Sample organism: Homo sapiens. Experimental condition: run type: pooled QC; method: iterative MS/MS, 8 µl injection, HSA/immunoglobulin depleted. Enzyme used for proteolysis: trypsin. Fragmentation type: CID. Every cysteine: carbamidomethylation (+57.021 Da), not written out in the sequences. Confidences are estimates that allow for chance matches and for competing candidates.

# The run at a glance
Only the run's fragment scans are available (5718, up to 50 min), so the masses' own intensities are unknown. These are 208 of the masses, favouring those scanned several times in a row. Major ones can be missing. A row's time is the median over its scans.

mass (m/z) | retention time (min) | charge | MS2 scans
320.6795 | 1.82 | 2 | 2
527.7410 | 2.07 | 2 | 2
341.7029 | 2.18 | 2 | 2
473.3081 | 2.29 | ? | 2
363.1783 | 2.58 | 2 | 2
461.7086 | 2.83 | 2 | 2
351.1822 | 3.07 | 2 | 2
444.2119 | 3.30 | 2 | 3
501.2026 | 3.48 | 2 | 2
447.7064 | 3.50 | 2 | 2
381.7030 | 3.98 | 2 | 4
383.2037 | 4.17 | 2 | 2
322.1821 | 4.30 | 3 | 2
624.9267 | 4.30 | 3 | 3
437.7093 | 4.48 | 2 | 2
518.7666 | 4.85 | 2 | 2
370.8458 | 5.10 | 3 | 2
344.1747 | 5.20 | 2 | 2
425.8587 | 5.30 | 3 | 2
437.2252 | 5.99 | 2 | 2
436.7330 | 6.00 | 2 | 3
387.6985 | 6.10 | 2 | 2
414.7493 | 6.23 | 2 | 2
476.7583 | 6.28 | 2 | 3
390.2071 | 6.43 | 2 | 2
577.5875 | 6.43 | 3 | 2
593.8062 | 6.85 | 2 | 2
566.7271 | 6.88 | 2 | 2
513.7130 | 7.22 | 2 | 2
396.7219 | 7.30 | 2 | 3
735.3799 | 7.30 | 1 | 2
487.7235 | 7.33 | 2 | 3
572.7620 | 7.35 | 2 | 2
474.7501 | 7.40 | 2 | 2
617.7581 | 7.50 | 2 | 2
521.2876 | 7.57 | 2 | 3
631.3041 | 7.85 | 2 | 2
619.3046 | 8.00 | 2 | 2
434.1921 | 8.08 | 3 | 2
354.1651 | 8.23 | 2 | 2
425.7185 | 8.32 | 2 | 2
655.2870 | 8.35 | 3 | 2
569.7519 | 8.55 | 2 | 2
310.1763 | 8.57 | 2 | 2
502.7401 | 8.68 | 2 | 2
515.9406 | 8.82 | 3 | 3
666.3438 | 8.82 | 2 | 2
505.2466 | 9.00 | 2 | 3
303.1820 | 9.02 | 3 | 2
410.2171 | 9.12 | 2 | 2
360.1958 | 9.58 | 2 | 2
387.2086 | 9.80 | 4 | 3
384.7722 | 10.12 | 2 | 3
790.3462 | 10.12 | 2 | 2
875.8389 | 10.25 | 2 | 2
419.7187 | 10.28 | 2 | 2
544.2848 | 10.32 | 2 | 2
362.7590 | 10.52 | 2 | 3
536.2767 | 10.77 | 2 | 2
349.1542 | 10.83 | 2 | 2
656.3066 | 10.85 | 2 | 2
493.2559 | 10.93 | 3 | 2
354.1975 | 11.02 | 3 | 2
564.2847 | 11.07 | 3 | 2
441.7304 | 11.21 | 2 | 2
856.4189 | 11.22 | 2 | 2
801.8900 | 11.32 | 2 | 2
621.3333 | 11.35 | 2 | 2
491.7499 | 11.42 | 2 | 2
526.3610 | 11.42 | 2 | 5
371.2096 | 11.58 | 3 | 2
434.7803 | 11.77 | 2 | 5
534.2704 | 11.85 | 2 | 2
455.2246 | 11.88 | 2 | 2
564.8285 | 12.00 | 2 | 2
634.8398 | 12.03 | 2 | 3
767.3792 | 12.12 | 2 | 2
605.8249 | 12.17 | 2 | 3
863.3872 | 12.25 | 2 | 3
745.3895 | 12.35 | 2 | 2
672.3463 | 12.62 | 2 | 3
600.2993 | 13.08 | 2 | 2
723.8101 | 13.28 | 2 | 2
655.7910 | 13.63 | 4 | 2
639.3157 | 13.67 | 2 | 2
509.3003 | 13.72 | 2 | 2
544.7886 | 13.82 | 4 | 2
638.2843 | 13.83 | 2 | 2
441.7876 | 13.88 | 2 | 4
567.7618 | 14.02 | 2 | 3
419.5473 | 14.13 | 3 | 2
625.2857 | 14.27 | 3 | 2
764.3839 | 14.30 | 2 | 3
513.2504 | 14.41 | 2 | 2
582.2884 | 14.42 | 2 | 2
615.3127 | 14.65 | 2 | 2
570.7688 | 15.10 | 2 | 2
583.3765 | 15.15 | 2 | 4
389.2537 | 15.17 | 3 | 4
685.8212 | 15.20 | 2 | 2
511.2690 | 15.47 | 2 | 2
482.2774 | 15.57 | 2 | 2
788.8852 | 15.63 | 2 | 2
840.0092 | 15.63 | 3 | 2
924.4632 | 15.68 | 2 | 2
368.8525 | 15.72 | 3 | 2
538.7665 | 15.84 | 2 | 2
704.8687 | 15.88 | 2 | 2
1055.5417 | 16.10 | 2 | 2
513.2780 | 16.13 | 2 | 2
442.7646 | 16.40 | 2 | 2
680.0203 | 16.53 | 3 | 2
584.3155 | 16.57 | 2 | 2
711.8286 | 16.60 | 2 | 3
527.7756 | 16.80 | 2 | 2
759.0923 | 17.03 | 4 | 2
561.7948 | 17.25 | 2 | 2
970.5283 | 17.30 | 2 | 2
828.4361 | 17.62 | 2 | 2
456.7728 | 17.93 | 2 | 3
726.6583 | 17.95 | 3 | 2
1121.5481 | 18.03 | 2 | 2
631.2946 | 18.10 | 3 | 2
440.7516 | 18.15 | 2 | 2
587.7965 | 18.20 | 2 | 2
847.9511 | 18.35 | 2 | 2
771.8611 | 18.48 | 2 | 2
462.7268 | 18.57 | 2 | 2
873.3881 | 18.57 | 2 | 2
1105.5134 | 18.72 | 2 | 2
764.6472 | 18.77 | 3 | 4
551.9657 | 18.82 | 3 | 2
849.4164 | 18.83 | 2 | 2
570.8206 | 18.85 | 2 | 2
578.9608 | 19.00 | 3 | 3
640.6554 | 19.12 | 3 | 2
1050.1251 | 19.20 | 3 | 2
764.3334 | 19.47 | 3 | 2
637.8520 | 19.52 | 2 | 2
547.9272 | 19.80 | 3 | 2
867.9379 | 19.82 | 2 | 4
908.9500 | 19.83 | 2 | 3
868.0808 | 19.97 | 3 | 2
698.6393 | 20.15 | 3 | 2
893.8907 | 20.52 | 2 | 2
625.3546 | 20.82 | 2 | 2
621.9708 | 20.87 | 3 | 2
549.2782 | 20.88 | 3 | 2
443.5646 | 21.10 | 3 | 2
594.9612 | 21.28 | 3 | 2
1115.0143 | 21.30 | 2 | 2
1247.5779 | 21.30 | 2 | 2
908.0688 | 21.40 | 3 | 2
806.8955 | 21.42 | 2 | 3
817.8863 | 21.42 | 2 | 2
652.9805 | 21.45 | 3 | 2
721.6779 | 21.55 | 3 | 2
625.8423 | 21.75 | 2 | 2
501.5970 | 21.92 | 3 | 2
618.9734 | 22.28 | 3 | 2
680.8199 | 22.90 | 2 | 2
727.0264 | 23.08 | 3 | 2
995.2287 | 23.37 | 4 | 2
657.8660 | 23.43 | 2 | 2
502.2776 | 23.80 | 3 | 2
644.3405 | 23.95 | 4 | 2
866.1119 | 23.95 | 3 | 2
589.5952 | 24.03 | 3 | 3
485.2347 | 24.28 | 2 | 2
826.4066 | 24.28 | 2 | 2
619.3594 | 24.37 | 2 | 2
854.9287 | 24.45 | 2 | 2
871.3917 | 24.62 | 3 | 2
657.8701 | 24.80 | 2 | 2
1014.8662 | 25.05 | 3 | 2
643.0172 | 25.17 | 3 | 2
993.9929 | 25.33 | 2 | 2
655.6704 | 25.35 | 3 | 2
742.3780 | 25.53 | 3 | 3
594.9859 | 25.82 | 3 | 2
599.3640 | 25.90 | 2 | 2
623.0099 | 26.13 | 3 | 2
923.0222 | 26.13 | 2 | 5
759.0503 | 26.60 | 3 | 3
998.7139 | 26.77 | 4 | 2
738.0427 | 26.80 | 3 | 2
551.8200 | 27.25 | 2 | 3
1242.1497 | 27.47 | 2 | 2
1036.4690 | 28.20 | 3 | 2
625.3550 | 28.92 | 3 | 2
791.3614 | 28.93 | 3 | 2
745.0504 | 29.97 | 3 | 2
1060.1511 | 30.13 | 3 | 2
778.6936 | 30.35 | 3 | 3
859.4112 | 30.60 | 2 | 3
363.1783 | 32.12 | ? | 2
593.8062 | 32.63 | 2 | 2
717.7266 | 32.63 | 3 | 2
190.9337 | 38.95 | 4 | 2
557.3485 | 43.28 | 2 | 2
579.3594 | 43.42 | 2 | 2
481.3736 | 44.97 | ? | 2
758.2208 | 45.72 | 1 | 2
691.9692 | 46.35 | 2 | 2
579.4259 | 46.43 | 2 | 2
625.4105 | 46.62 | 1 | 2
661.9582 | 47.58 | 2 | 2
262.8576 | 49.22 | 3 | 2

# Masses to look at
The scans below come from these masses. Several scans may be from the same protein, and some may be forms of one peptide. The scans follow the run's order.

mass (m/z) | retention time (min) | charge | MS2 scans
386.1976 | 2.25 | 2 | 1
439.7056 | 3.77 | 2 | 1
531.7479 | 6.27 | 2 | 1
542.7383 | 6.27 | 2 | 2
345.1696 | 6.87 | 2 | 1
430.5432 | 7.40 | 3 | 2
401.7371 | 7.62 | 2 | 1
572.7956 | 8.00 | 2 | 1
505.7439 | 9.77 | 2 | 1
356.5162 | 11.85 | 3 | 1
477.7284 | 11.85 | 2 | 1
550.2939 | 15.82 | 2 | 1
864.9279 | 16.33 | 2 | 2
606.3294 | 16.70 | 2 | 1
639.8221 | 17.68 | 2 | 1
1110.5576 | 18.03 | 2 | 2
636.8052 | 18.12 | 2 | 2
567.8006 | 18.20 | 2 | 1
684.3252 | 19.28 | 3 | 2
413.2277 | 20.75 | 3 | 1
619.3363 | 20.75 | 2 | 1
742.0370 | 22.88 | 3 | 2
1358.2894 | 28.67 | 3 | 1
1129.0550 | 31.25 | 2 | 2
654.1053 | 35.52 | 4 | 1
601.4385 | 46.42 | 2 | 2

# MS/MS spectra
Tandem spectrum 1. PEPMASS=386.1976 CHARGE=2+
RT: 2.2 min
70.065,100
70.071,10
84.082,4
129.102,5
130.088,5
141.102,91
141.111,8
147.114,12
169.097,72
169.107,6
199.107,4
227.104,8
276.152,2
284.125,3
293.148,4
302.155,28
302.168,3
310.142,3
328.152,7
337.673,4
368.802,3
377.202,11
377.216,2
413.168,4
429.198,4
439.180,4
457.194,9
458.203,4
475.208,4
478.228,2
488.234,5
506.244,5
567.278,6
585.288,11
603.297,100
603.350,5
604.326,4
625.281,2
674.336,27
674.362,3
First choice: PAPETEK (confidence 99%)
From: Complement C3 (C3, P01024)
Matched peaks: y1 (147.11), y2 (276.15), y3 (377.20), y4 (506.24), y5 (603.30), y5++ (302.16), y6 (674.34), y6++ (337.67), b2 (169.10), b6 (625.28), y1-H2O (129.10), y1-NH3 (130.09), y4-H2O (488.23), y5-H2O (585.29), y5-H2O++ (293.15), b5-H2O (478.23), a2 (141.10), int(PE-CO) (199.11), int(PE) (227.10), int(PET-H2O) (310.14), int(PET) (328.15), int(PETE) (457.19), Imm-P (70.07), Imm-K-NH3 (84.08)

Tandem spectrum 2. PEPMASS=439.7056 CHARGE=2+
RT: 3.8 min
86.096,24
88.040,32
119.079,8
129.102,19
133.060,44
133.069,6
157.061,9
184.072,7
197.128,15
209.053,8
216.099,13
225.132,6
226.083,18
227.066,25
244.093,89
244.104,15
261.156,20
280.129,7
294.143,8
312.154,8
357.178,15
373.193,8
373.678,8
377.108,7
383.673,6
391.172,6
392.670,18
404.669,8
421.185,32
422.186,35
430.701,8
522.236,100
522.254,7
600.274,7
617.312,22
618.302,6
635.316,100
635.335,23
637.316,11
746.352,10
First choice: DQLTCNK (confidence 98%)
From: Complement C3 (C3, P01024)
Matched peaks: y2 (261.16), y3 (421.19), y4 (522.24), y5 (635.32), b2 (244.09), b3 (357.18), y1-H2O (129.10), y5-H2O (617.31), y5-NH3 (618.30), y6-NH3 (746.35), y6-H2O++ (373.19), y6-NH3++ (373.68), b2-H2O (226.08), b2-NH3 (227.07), a1 (88.04), a2 (216.10), precursor-H2O++ (430.70), Imm-L/I (86.10)

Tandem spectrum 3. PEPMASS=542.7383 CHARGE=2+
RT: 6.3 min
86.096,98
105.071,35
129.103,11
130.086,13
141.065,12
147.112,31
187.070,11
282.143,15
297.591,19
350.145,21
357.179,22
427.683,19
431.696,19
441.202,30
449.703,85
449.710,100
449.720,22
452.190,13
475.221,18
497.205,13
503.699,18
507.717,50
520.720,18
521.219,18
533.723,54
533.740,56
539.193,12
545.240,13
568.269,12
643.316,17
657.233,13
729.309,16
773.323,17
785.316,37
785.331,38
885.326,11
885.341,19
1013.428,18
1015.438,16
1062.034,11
First choice: unknown

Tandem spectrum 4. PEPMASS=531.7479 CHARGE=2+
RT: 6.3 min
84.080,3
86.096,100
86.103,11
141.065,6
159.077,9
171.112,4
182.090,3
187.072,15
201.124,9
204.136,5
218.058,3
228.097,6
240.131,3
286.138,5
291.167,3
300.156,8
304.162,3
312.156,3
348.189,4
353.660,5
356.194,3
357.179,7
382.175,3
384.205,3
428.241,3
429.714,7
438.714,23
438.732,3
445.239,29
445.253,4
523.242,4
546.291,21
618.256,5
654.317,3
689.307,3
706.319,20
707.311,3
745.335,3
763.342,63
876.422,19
First choice: ADIGCTPGSGK (confidence 99%)
From: Complement C3 (C3, P01024)
Matched peaks: y2 (204.14), y3 (291.17), y4 (348.19), y5 (445.24), y6 (546.29), y7 (706.32), y7++ (353.66), y8 (763.34), y8++ (382.18), y9 (876.42), y9++ (438.71), b2 (187.07), b3 (300.16), b4 (357.18), b6 (618.26), y8-H2O (745.34), y9-H2O++ (429.71), a2 (159.08), precursor-NH3++ (523.24), int(IG) (171.11), int(GC) (218.06), int(DIG) (286.14), Imm-K-NH3 (84.08), Imm-L/I (86.10)

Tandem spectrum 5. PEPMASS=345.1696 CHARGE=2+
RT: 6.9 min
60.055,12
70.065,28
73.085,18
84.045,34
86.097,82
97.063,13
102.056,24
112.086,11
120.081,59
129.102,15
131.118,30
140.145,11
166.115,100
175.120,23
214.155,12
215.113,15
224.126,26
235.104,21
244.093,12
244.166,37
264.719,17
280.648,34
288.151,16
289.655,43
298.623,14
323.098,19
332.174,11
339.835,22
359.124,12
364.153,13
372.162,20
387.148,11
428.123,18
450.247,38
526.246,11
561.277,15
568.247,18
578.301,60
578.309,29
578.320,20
First choice: GASGGAGGR (confidence 90%)
From: TSC22 domain family protein 4 (TSC22D4, Q9Y3Q8)
Matched peaks: y1 (175.12), y7 (561.28), y2-NH3 (215.11), Imm-R-NH3 (112.09)

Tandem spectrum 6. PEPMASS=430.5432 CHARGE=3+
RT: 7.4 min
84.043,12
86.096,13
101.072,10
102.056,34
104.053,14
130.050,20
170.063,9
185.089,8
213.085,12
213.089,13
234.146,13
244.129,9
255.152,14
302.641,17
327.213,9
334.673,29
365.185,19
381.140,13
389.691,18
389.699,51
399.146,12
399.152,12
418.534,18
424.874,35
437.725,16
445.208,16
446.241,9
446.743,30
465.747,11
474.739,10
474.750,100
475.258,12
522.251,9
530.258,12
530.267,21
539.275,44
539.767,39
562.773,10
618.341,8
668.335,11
First choice: ET(-h2o)EGLRQEMSK (confidence 40%); ETE(-h2o)GLRQEMSK (confidence 25%); E(-h2o)TEGLRQEMSK (confidence 20%)
The fragments leave the site open.
From: Apolipoprotein A-I (APOA1, P02647)
Matched peaks for the leading candidate: y2 (234.15), y3 (365.19), y6++ (389.70), y7++ (446.24), y8++ (474.75), y9++ (539.28), b2 (213.09), b4 (399.15), b6 (668.34), b6++ (334.67), y5-H2O++ (302.64), y7-NH3++ (437.73), y8-H2O++ (465.75), y9-H2O++ (530.27), b4-H2O (381.14), a1 (102.06), a2 (185.09), precursor-NH3+++ (424.87), int(GLR) (327.21), Imm-E-H2O (84.04), Imm-L/I (86.10), Imm-Q (101.07), Imm-M (104.05)

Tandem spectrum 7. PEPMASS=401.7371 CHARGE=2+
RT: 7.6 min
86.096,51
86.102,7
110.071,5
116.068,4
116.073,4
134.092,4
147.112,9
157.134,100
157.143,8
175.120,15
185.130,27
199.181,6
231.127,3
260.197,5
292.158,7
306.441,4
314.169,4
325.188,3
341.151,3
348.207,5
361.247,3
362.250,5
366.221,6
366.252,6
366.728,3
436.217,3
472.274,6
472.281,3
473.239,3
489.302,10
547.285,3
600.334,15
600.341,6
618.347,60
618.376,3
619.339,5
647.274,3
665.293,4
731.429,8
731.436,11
First choice: AIEQTIK (confidence 99%)
From: Complement C3 (C3, P01024)
Matched peaks: y1 (147.11), y2 (260.20), y3 (361.25), y4 (489.30), y5 (618.35), y6 (731.43), y6++ (366.22), b2 (185.13), b3 (314.17), y4-NH3 (472.27), y5-H2O (600.33), a2 (157.13), Imm-L/I (86.10)

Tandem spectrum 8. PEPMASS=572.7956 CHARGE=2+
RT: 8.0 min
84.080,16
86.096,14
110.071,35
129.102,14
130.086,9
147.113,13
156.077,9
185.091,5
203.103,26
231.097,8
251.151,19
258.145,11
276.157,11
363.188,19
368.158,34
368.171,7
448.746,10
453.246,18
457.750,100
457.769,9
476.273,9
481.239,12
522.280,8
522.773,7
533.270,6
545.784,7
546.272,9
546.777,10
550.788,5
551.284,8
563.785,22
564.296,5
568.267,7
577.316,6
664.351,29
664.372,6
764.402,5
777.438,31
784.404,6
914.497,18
First choice: TEHLSTLSEK (confidence 99%)
From: Apolipoprotein A-I (APOA1, P02647)
Matched peaks: y1 (147.11), y2 (276.16), y3 (363.19), y4 (476.27), y5 (577.32), y6 (664.35), y7 (777.44), y8 (914.50), y8++ (457.75), y9++ (522.28), b2 (231.10), b3 (368.16), b4 (481.24), b5 (568.27), y1-H2O (129.10), y1-NH3 (130.09), y2-H2O (258.15), y8-H2O++ (448.75), b7-H2O (764.40), a2 (203.10), a4 (453.25), precursor-H2O++ (563.79), int(HL) (251.15), Imm-K-NH3 (84.08), Imm-L/I (86.10), Imm-H (110.07)

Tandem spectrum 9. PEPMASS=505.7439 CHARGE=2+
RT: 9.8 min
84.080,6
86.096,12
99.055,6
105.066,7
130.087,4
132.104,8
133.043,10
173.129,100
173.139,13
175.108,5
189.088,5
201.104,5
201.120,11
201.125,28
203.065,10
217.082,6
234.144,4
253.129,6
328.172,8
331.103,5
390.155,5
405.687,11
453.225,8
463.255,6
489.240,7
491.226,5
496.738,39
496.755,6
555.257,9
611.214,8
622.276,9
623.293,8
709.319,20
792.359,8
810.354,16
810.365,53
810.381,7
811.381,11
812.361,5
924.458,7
First choice: SLTSCLDSK (confidence 98%)
From: Apolipoprotein M (APOM, O95445)
Matched peaks: y2 (234.14), y6 (709.32), y7 (810.37), y7++ (405.69), b2 (201.13), y1-NH3 (130.09), y7-H2O (792.36), y8-H2O++ (453.23), a2 (173.13), precursor-H2O++ (496.74), int(TS) (189.09), int(DS) (203.07), Imm-K-NH3 (84.08), Imm-L/I (86.10), Imm-C(cam) (133.04)

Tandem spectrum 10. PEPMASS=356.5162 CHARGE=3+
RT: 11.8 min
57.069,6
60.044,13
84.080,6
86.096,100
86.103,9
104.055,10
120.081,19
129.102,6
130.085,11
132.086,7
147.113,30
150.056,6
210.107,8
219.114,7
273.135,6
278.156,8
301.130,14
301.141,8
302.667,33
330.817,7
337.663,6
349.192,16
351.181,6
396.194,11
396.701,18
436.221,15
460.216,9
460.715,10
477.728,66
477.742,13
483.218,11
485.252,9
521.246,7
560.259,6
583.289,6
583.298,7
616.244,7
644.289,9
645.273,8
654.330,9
First choice: LYHAFSAMK (confidence 99%)
From: Plasma protease C1 inhibitor (SERPING1, P05155)
Matched peaks: y1 (147.11), y2 (278.16), y3 (349.19), y4 (436.22), y5 (583.29), y6 (654.33), y7++ (396.19), y8++ (477.73), b4 (485.25), y1-H2O (129.10), y1-NH3 (130.09), b6-H2O++ (351.18), int(AF) (219.11), int(YH-CO) (273.14), int(YH) (301.13), Imm-S (60.04), Imm-K-NH3 (84.08), Imm-L/I (86.10), Imm-M (104.06), Imm-F (120.08)

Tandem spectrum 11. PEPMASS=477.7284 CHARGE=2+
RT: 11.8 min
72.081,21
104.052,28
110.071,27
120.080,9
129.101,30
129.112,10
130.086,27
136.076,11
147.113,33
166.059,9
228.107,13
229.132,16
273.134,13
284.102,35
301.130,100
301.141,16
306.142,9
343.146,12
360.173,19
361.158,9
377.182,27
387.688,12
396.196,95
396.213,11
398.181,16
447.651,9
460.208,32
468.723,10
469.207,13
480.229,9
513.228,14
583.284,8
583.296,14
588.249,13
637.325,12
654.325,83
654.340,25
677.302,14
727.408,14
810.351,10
Relative to scan 10, this peptide measures about 113.08 Da lighter. Recurring here: scan 10's y1, y5, y6 and y7++.
First choice: YHAFSAMK (confidence 99%)
From: Plasma protease C1 inhibitor (SERPING1, P05155)
Matched peaks: y1 (147.11), y5 (583.30), y6 (654.33), y7++ (396.20), b2 (301.13), b6 (677.30), y1-H2O (129.10), y1-NH3 (130.09), y7-NH3++ (387.69), b5-H2O (588.25), a2 (273.13), precursor-H2O++ (468.72), int(AFS) (306.14), int(AFSA) (377.18), Imm-M (104.05), Imm-H (110.07), Imm-F (120.08), Imm-Y (136.08)

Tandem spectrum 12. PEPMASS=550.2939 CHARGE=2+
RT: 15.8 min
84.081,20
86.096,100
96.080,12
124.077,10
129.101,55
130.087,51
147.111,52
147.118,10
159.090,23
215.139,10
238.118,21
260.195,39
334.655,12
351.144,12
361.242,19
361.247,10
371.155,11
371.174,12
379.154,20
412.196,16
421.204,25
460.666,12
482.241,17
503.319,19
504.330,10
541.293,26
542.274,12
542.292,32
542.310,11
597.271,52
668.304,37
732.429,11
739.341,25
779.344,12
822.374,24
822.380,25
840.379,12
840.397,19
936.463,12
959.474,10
First choice: KINFDALLK, carrying a calcium ion in place of two protons (+37.947 Da) at an undetermined site (confidence 30%)
From: Isoform 2 of Bax inhibitor 1 (TMBIM6, P55061-2) (or a close relative), if the peptide is right
Matched peaks: y1 (147.11), y2 (260.20), b7 (840.40), y1-H2O (129.10), y1-NH3 (130.09), b7-H2O (822.38), b8-NH3 (936.46), precursor-H2O++ (541.29), Imm-K-NH3 (84.08), Imm-L/I (86.10)

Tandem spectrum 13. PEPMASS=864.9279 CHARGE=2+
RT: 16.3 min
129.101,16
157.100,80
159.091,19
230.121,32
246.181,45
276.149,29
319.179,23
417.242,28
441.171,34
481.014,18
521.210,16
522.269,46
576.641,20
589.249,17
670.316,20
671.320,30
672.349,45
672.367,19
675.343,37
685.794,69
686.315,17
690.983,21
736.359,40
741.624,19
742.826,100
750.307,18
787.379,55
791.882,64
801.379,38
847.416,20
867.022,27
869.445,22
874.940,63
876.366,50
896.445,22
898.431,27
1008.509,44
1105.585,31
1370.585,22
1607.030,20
First choice: GVGWSHPLPQCEIVK and a sodium ion in place of a proton (+21.982 Da), position not fixed by the fragments (confidence 40%)
From: C4b-binding protein alpha chain (C4BPA, P04003), if the peptide is right
Matched peaks: y2 (246.18), y5 (670.32), y8 (1008.51), b12 (1370.59), b12++ (685.79), b14++ (791.88), a2 (129.10), Imm-W (159.09)

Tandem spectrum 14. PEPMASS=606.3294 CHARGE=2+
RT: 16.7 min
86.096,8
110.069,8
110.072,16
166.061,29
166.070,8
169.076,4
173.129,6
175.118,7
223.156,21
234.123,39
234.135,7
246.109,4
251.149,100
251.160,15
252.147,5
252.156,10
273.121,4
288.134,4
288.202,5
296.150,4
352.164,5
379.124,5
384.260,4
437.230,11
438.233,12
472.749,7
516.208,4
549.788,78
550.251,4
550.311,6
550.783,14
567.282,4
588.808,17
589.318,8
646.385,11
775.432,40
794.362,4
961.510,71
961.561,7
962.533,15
First choice: IHWESASLLR (confidence 99%)
From: Complement C3 (C3, P01024)
Matched peaks: y1 (175.12), y2 (288.20), y6 (646.39), y7 (775.43), y8 (961.51), y9++ (549.79), b2 (251.15), b3 (437.23), y3-NH3 (384.26), y8-NH3++ (472.75), a2 (223.16), int(SAS) (246.11), Imm-L/I (86.10), Imm-H (110.07)

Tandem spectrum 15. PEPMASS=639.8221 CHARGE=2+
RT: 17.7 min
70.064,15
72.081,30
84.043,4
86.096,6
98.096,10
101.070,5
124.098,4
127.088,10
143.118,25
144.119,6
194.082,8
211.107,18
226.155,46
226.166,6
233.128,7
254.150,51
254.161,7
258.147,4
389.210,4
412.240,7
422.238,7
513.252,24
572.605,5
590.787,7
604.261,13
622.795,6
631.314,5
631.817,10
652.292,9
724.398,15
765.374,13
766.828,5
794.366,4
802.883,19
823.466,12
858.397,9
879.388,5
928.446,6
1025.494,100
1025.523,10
First choice: (+26)-VQPYLDDFQK (confidence 85%)
From: Apolipoprotein A-I (APOA1, P02647)
Matched peaks: y3 (422.24), y5 (652.29), y6 (765.37), y7 (928.45), y8 (1025.49), y8++ (513.25), b2 (254.15), y2-NH3 (258.15), a1 (98.10), a2 (226.16), precursor-NH3++ (631.31), int(PYLDD) (604.26), Imm-P (70.06), Imm-V (72.08), Imm-Q-NH3 (84.04), Imm-L/I (86.10), Imm-Q (101.07)

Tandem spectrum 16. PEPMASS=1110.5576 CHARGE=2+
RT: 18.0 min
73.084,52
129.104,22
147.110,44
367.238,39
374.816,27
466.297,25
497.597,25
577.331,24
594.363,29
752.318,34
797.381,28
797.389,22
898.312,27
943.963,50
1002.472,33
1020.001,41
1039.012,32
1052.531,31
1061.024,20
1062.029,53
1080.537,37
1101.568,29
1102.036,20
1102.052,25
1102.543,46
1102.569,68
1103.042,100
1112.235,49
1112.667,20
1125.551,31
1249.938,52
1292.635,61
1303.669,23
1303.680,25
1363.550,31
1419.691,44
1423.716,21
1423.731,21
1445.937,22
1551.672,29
First choice: no peptide assigned

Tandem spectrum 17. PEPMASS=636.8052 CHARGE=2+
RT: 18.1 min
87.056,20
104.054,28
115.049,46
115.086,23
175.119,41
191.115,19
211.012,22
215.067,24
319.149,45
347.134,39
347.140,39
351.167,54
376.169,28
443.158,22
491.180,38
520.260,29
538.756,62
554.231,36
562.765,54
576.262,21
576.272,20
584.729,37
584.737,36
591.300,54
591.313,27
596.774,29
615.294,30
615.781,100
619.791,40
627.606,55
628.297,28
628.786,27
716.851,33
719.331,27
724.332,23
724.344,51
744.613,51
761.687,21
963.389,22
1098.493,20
First choice: no confident match

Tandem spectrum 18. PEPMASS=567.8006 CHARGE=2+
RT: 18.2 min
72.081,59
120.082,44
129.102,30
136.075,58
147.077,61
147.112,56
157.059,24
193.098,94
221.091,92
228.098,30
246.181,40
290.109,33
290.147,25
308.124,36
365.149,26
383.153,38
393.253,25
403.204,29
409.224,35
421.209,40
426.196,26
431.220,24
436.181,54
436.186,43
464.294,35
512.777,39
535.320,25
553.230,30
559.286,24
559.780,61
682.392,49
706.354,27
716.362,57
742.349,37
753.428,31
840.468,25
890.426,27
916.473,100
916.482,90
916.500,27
First choice: QPS(-h2o)SAFAAFVK (confidence 70%); QPSS(-h2o)AFAAFVK (confidence 5%)
The fragments leave the site open.
From: Complement C3 (C3, P01024), if the peptide is right
Matched peaks for the leading candidate: y1 (147.11), y2 (246.18), y3 (393.25), y4 (464.29), y5 (535.32), y6 (682.39), y7 (753.43), y8 (840.47), b8 (742.35), y1-H2O (129.10), b4-NH3 (365.15), b5-NH3 (436.18), precursor-NH3++ (559.29), int(S(-h2o)SA) (228.10), int(AFA) (290.15), Imm-V (72.08), Imm-F (120.08)

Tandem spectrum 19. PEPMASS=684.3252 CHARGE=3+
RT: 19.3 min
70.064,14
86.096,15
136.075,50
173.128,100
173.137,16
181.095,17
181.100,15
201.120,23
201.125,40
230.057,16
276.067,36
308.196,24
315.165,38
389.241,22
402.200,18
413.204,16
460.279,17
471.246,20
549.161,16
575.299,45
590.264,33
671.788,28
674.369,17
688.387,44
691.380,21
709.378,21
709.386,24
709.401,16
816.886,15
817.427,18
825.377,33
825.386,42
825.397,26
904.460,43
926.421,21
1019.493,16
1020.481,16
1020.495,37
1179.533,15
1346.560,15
First choice: SINSPPLYCDSEIDAELK (confidence 99%)
From: Vitamin D-binding protein (GC, P02774)
Matched peaks: y3 (389.24), y4 (460.28), y5 (575.30), y6 (688.39), y7 (817.43), y8 (904.46), y9 (1019.49), y10 (1179.53), y10++ (590.26), y11++ (671.79), y14++ (825.39), b2 (201.13), b3 (315.17), b4 (402.20), b7 (709.39), y14-NH3++ (816.89), b7-H2O (691.38), b12-NH3 (1346.56), a2 (173.13), int(CD) (276.07), int(PPL) (308.20), Imm-P (70.06), Imm-L/I (86.10), Imm-Y (136.08)

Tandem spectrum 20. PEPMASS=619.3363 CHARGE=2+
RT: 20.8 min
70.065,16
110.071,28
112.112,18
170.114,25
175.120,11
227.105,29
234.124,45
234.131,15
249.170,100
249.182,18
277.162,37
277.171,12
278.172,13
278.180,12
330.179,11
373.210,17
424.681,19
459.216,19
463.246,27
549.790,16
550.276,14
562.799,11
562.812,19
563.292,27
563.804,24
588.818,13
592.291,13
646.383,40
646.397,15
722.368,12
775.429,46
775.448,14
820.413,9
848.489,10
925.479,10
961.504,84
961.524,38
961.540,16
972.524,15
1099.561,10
Relative to scan 14, this peptide measures about 26.01 Da heavier. Recurring here: that scan's y1, y6, y7, y8 and y9++. Moved by the same mass: scan 14's b2 to 277.16, b3 to 463.25.
First choice: (+26)-IHWESASLLR (confidence 85%)
From: Complement C3 (C3, P01024)
Matched peaks: y1 (175.12), y6 (646.38), y7 (775.43), y8 (961.50), y9++ (549.79), b2 (277.16), b3 (463.25), b4 (592.29), a1 (112.11), a2 (249.17), Imm-H (110.07)

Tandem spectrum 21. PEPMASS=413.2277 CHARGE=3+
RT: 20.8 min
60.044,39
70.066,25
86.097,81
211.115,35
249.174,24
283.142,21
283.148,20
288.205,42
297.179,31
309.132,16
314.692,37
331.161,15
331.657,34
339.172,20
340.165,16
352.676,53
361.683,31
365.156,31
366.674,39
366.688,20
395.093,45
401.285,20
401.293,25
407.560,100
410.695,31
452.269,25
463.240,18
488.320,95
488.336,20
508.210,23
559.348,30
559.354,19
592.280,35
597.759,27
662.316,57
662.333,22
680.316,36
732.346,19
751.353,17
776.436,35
First choice: (+26)-IHWESASLLR (confidence 85%)
From: Complement C3 (C3, P01024)
Matched peaks: y2 (288.21), y3 (401.29), y4 (488.32), y5 (559.35), b3 (463.24), b4 (592.28), b5++ (340.17), y6-H2O++ (314.69), b5-H2O++ (331.16), b6-H2O (732.35), b6-H2O++ (366.67), a2 (249.17), precursor-NH3+++ (407.56), Imm-S (60.04), Imm-L/I (86.10)

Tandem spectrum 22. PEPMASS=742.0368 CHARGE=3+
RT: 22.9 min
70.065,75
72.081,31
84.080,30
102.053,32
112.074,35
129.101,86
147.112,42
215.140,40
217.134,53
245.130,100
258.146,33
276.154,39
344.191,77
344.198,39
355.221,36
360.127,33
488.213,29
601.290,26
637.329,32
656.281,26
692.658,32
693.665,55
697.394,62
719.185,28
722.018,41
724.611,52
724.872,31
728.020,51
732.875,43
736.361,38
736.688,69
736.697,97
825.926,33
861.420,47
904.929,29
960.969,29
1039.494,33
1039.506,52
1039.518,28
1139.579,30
First choice: LREQLGPVTQEFWDNLEK + a sodium ion in place of a proton (+21.982 Da) (site open) (confidence 40%)
From: Apolipoprotein A-I (APOA1, P02647), if the peptide is right
Matched peaks: y1 (147.11), y2 (276.15), b6 (697.39), b11++ (637.33), b14++ (861.42), b17++ (1039.51), y1-H2O (129.10), y2-H2O (258.15), y5-NH3 (601.29), y15-NH3++ (904.93), precursor-NH3+++ (736.36), Imm-P (70.07), Imm-V (72.08), Imm-K-NH3 (84.08), Imm-E (102.05), precursor-NH3+++ isotope (736.70)

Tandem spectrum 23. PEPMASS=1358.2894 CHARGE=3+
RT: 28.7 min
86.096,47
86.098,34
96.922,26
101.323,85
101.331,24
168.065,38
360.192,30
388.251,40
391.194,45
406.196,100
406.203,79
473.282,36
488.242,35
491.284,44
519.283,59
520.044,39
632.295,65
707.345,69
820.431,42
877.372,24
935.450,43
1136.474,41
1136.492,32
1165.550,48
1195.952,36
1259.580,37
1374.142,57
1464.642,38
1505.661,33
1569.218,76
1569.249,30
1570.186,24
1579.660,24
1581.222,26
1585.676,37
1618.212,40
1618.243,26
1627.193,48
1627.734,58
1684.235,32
First choice: EYLIMGLDGATYDLEGHPQYLLDSNSWIEEMPSER as its M+1 isotope (confidence 50%); EYLIMGLDGATYDLEGHPQ(deam)YLLDSNSWIEEMPSER (confidence 35%)
The 1 Da shift has two readings: isotope or deamidation.
From: Complement C4-B (C4B, P0C0L5) (or a close relative)
Matched peaks for the leading candidate: y3 (391.19), y4 (488.24), y7 (877.37), y10++ (632.30), y12 (1464.64), y13 (1579.66), y27++ (1569.22), b3 (406.20), b4 (519.28), b6 (707.35), b7 (820.43), b8 (935.45), y28-NH3++ (1618.21), a4 (491.28), Imm-L/I (86.10)

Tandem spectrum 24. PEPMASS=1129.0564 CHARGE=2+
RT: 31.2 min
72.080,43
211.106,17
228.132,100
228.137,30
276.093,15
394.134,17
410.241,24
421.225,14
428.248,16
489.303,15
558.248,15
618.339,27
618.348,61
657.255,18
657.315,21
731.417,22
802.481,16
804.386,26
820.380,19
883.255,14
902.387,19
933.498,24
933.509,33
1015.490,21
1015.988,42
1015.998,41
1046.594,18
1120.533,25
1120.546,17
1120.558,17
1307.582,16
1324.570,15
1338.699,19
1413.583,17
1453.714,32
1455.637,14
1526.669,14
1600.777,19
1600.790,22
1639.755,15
Compared with scan 7, the neutral mass is about 1454.64 Da heavier. Shared peaks include that scan's y4, y5 and y6. Shifted by that mass: scan 7's b2 to 1639.76 (b14 here).
First choice: VQLSNDFDEYIMAIEQTIK (confidence 99%)
From: Complement C3 (C3, P01024)
Matched peaks: y4 (489.30), y5 (618.35), y6 (731.42), y7 (802.48), y8 (933.51), y9 (1046.59), y11 (1338.70), y12 (1453.71), y13 (1600.79), y17++ (1015.49), b2 (228.13), b4 (428.25), b6 (657.32), b7 (804.39), b12 (1455.64), b13 (1526.67), b14 (1639.76), b2-NH3 (211.11), b4-H2O (410.24), b8-NH3 (902.39), b11-NH3 (1307.58), precursor-NH3++ (1120.55), Imm-V (72.08), y17++ isotope (1015.99), y17++ isotope (1016.00)

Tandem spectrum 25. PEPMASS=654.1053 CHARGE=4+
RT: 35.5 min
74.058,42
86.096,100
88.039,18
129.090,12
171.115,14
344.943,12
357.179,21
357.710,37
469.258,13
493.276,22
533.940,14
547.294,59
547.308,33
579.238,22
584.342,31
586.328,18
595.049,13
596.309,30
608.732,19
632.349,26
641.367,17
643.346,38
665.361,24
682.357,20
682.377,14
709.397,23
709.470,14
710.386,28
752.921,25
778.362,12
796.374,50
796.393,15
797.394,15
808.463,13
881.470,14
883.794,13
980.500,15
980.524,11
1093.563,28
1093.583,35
First choice: LHLETDSLALVALGALDTALYAAGSK (confidence 90%)
From: Complement C4-B (C4B, P0C0L5) (or a close relative)
Matched peaks: y6 (596.31), y7 (709.40), y9 (881.47), b4 (493.28), b7 (796.39), b9 (980.50), b10 (1093.58), b10++ (547.29), b12++ (632.35), b15++ (752.92), y17-H2O++ (808.46), b7-H2O (778.36), Imm-T (74.06), Imm-L/I (86.10), Imm-D (88.04), b7 isotope (797.39)

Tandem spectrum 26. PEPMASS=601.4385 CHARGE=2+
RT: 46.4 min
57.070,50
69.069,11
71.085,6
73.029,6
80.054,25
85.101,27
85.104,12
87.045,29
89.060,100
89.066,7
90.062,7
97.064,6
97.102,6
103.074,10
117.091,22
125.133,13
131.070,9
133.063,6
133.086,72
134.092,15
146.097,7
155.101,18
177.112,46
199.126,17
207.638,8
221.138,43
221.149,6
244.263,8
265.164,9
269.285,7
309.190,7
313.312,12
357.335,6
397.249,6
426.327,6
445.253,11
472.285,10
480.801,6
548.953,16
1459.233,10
First choice: unknown

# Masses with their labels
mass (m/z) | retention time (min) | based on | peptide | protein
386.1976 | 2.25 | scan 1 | PAPETEK | C3
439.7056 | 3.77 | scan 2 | DQLTCNK | C3
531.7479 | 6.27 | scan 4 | ADIGCTPGSGK | C3
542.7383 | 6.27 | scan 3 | unknown | -
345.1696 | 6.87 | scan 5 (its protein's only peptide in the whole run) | GASGGAGGR | TSC22D4 (rests on one peptide)
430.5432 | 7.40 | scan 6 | ET(-h2o)EGLRQEMSK (site uncertain) | APOA1
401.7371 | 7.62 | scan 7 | AIEQTIK | C3
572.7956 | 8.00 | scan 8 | TEHLSTLSEK | APOA1
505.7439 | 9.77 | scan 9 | SLTSCLDSK | APOM
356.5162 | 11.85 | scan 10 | LYHAFSAMK | SERPING1
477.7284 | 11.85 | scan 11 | YHAFSAMK | SERPING1
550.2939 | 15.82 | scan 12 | KINFDALLK + a calcium ion in place of two protons (+37.947 Da) (site open) (only a guess) | TMBIM6 (or a close relative), if the peptide is right
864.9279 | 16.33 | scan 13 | GVGWSHPLPQCEIVK + a sodium ion in place of a proton (+21.982 Da) (site open) (only a guess) | C4BPA, if the peptide is right
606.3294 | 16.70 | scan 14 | IHWESASLLR | C3
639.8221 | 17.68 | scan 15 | (+26)-VQPYLDDFQK | APOA1
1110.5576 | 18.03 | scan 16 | unknown | -
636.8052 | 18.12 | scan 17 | unknown | -
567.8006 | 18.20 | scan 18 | QPS(-h2o)SAFAAFVK (uncertain) | C3, if the peptide is right
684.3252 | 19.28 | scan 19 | SINSPPLYCDSEIDAELK | GC
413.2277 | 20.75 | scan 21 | (+26)-IHWESASLLR | C3
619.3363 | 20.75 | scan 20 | (+26)-IHWESASLLR | C3
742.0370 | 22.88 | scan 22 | LREQLGPVTQEFWDNLEK + a sodium ion in place of a proton (+21.982 Da) (site open) (only a guess) | APOA1, if the peptide is right
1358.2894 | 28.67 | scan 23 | EYLIMGLDGATYDLEGHPQYLLDSNSWIEEMPSER as its M+1 isotope (uncertain) | C4B (or a close relative)
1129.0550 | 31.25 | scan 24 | VQLSNDFDEYIMAIEQTIK | C3
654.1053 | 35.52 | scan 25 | LHLETDSLALVALGALDTALYAAGSK | C4B (or a close relative)
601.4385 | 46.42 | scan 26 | unknown | -

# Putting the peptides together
- Scans 1, 2, 4, 7, 14, 20, 21 and 24: 6 peptides of Complement C3 (C3, P01024). These scans cover residues 623-633, 1311-1320, 1354-1360, 1369-1375 and 1552-1570 of its 1663 residues. Scan 18 may belong here too.
- Scans 6, 8 and 15: 3 peptides of Apolipoprotein A-I (APOA1, P02647). These scans cover residues 102-112, 121-130 and 221-230 of its 267 residues. Scan 22 may belong here too.
- Scans 10 and 11: 2 peptides of Plasma protease C1 inhibitor (SERPING1, P05155). These scans cover residues 153-161 of its 500 residues.
- Scans 23 and 25: 2 peptides of Complement C4-B (C4B, P0C0L5). These scans cover residues 589-614 and 1682-1716 of its 1744 residues. Each could also come from a close relative.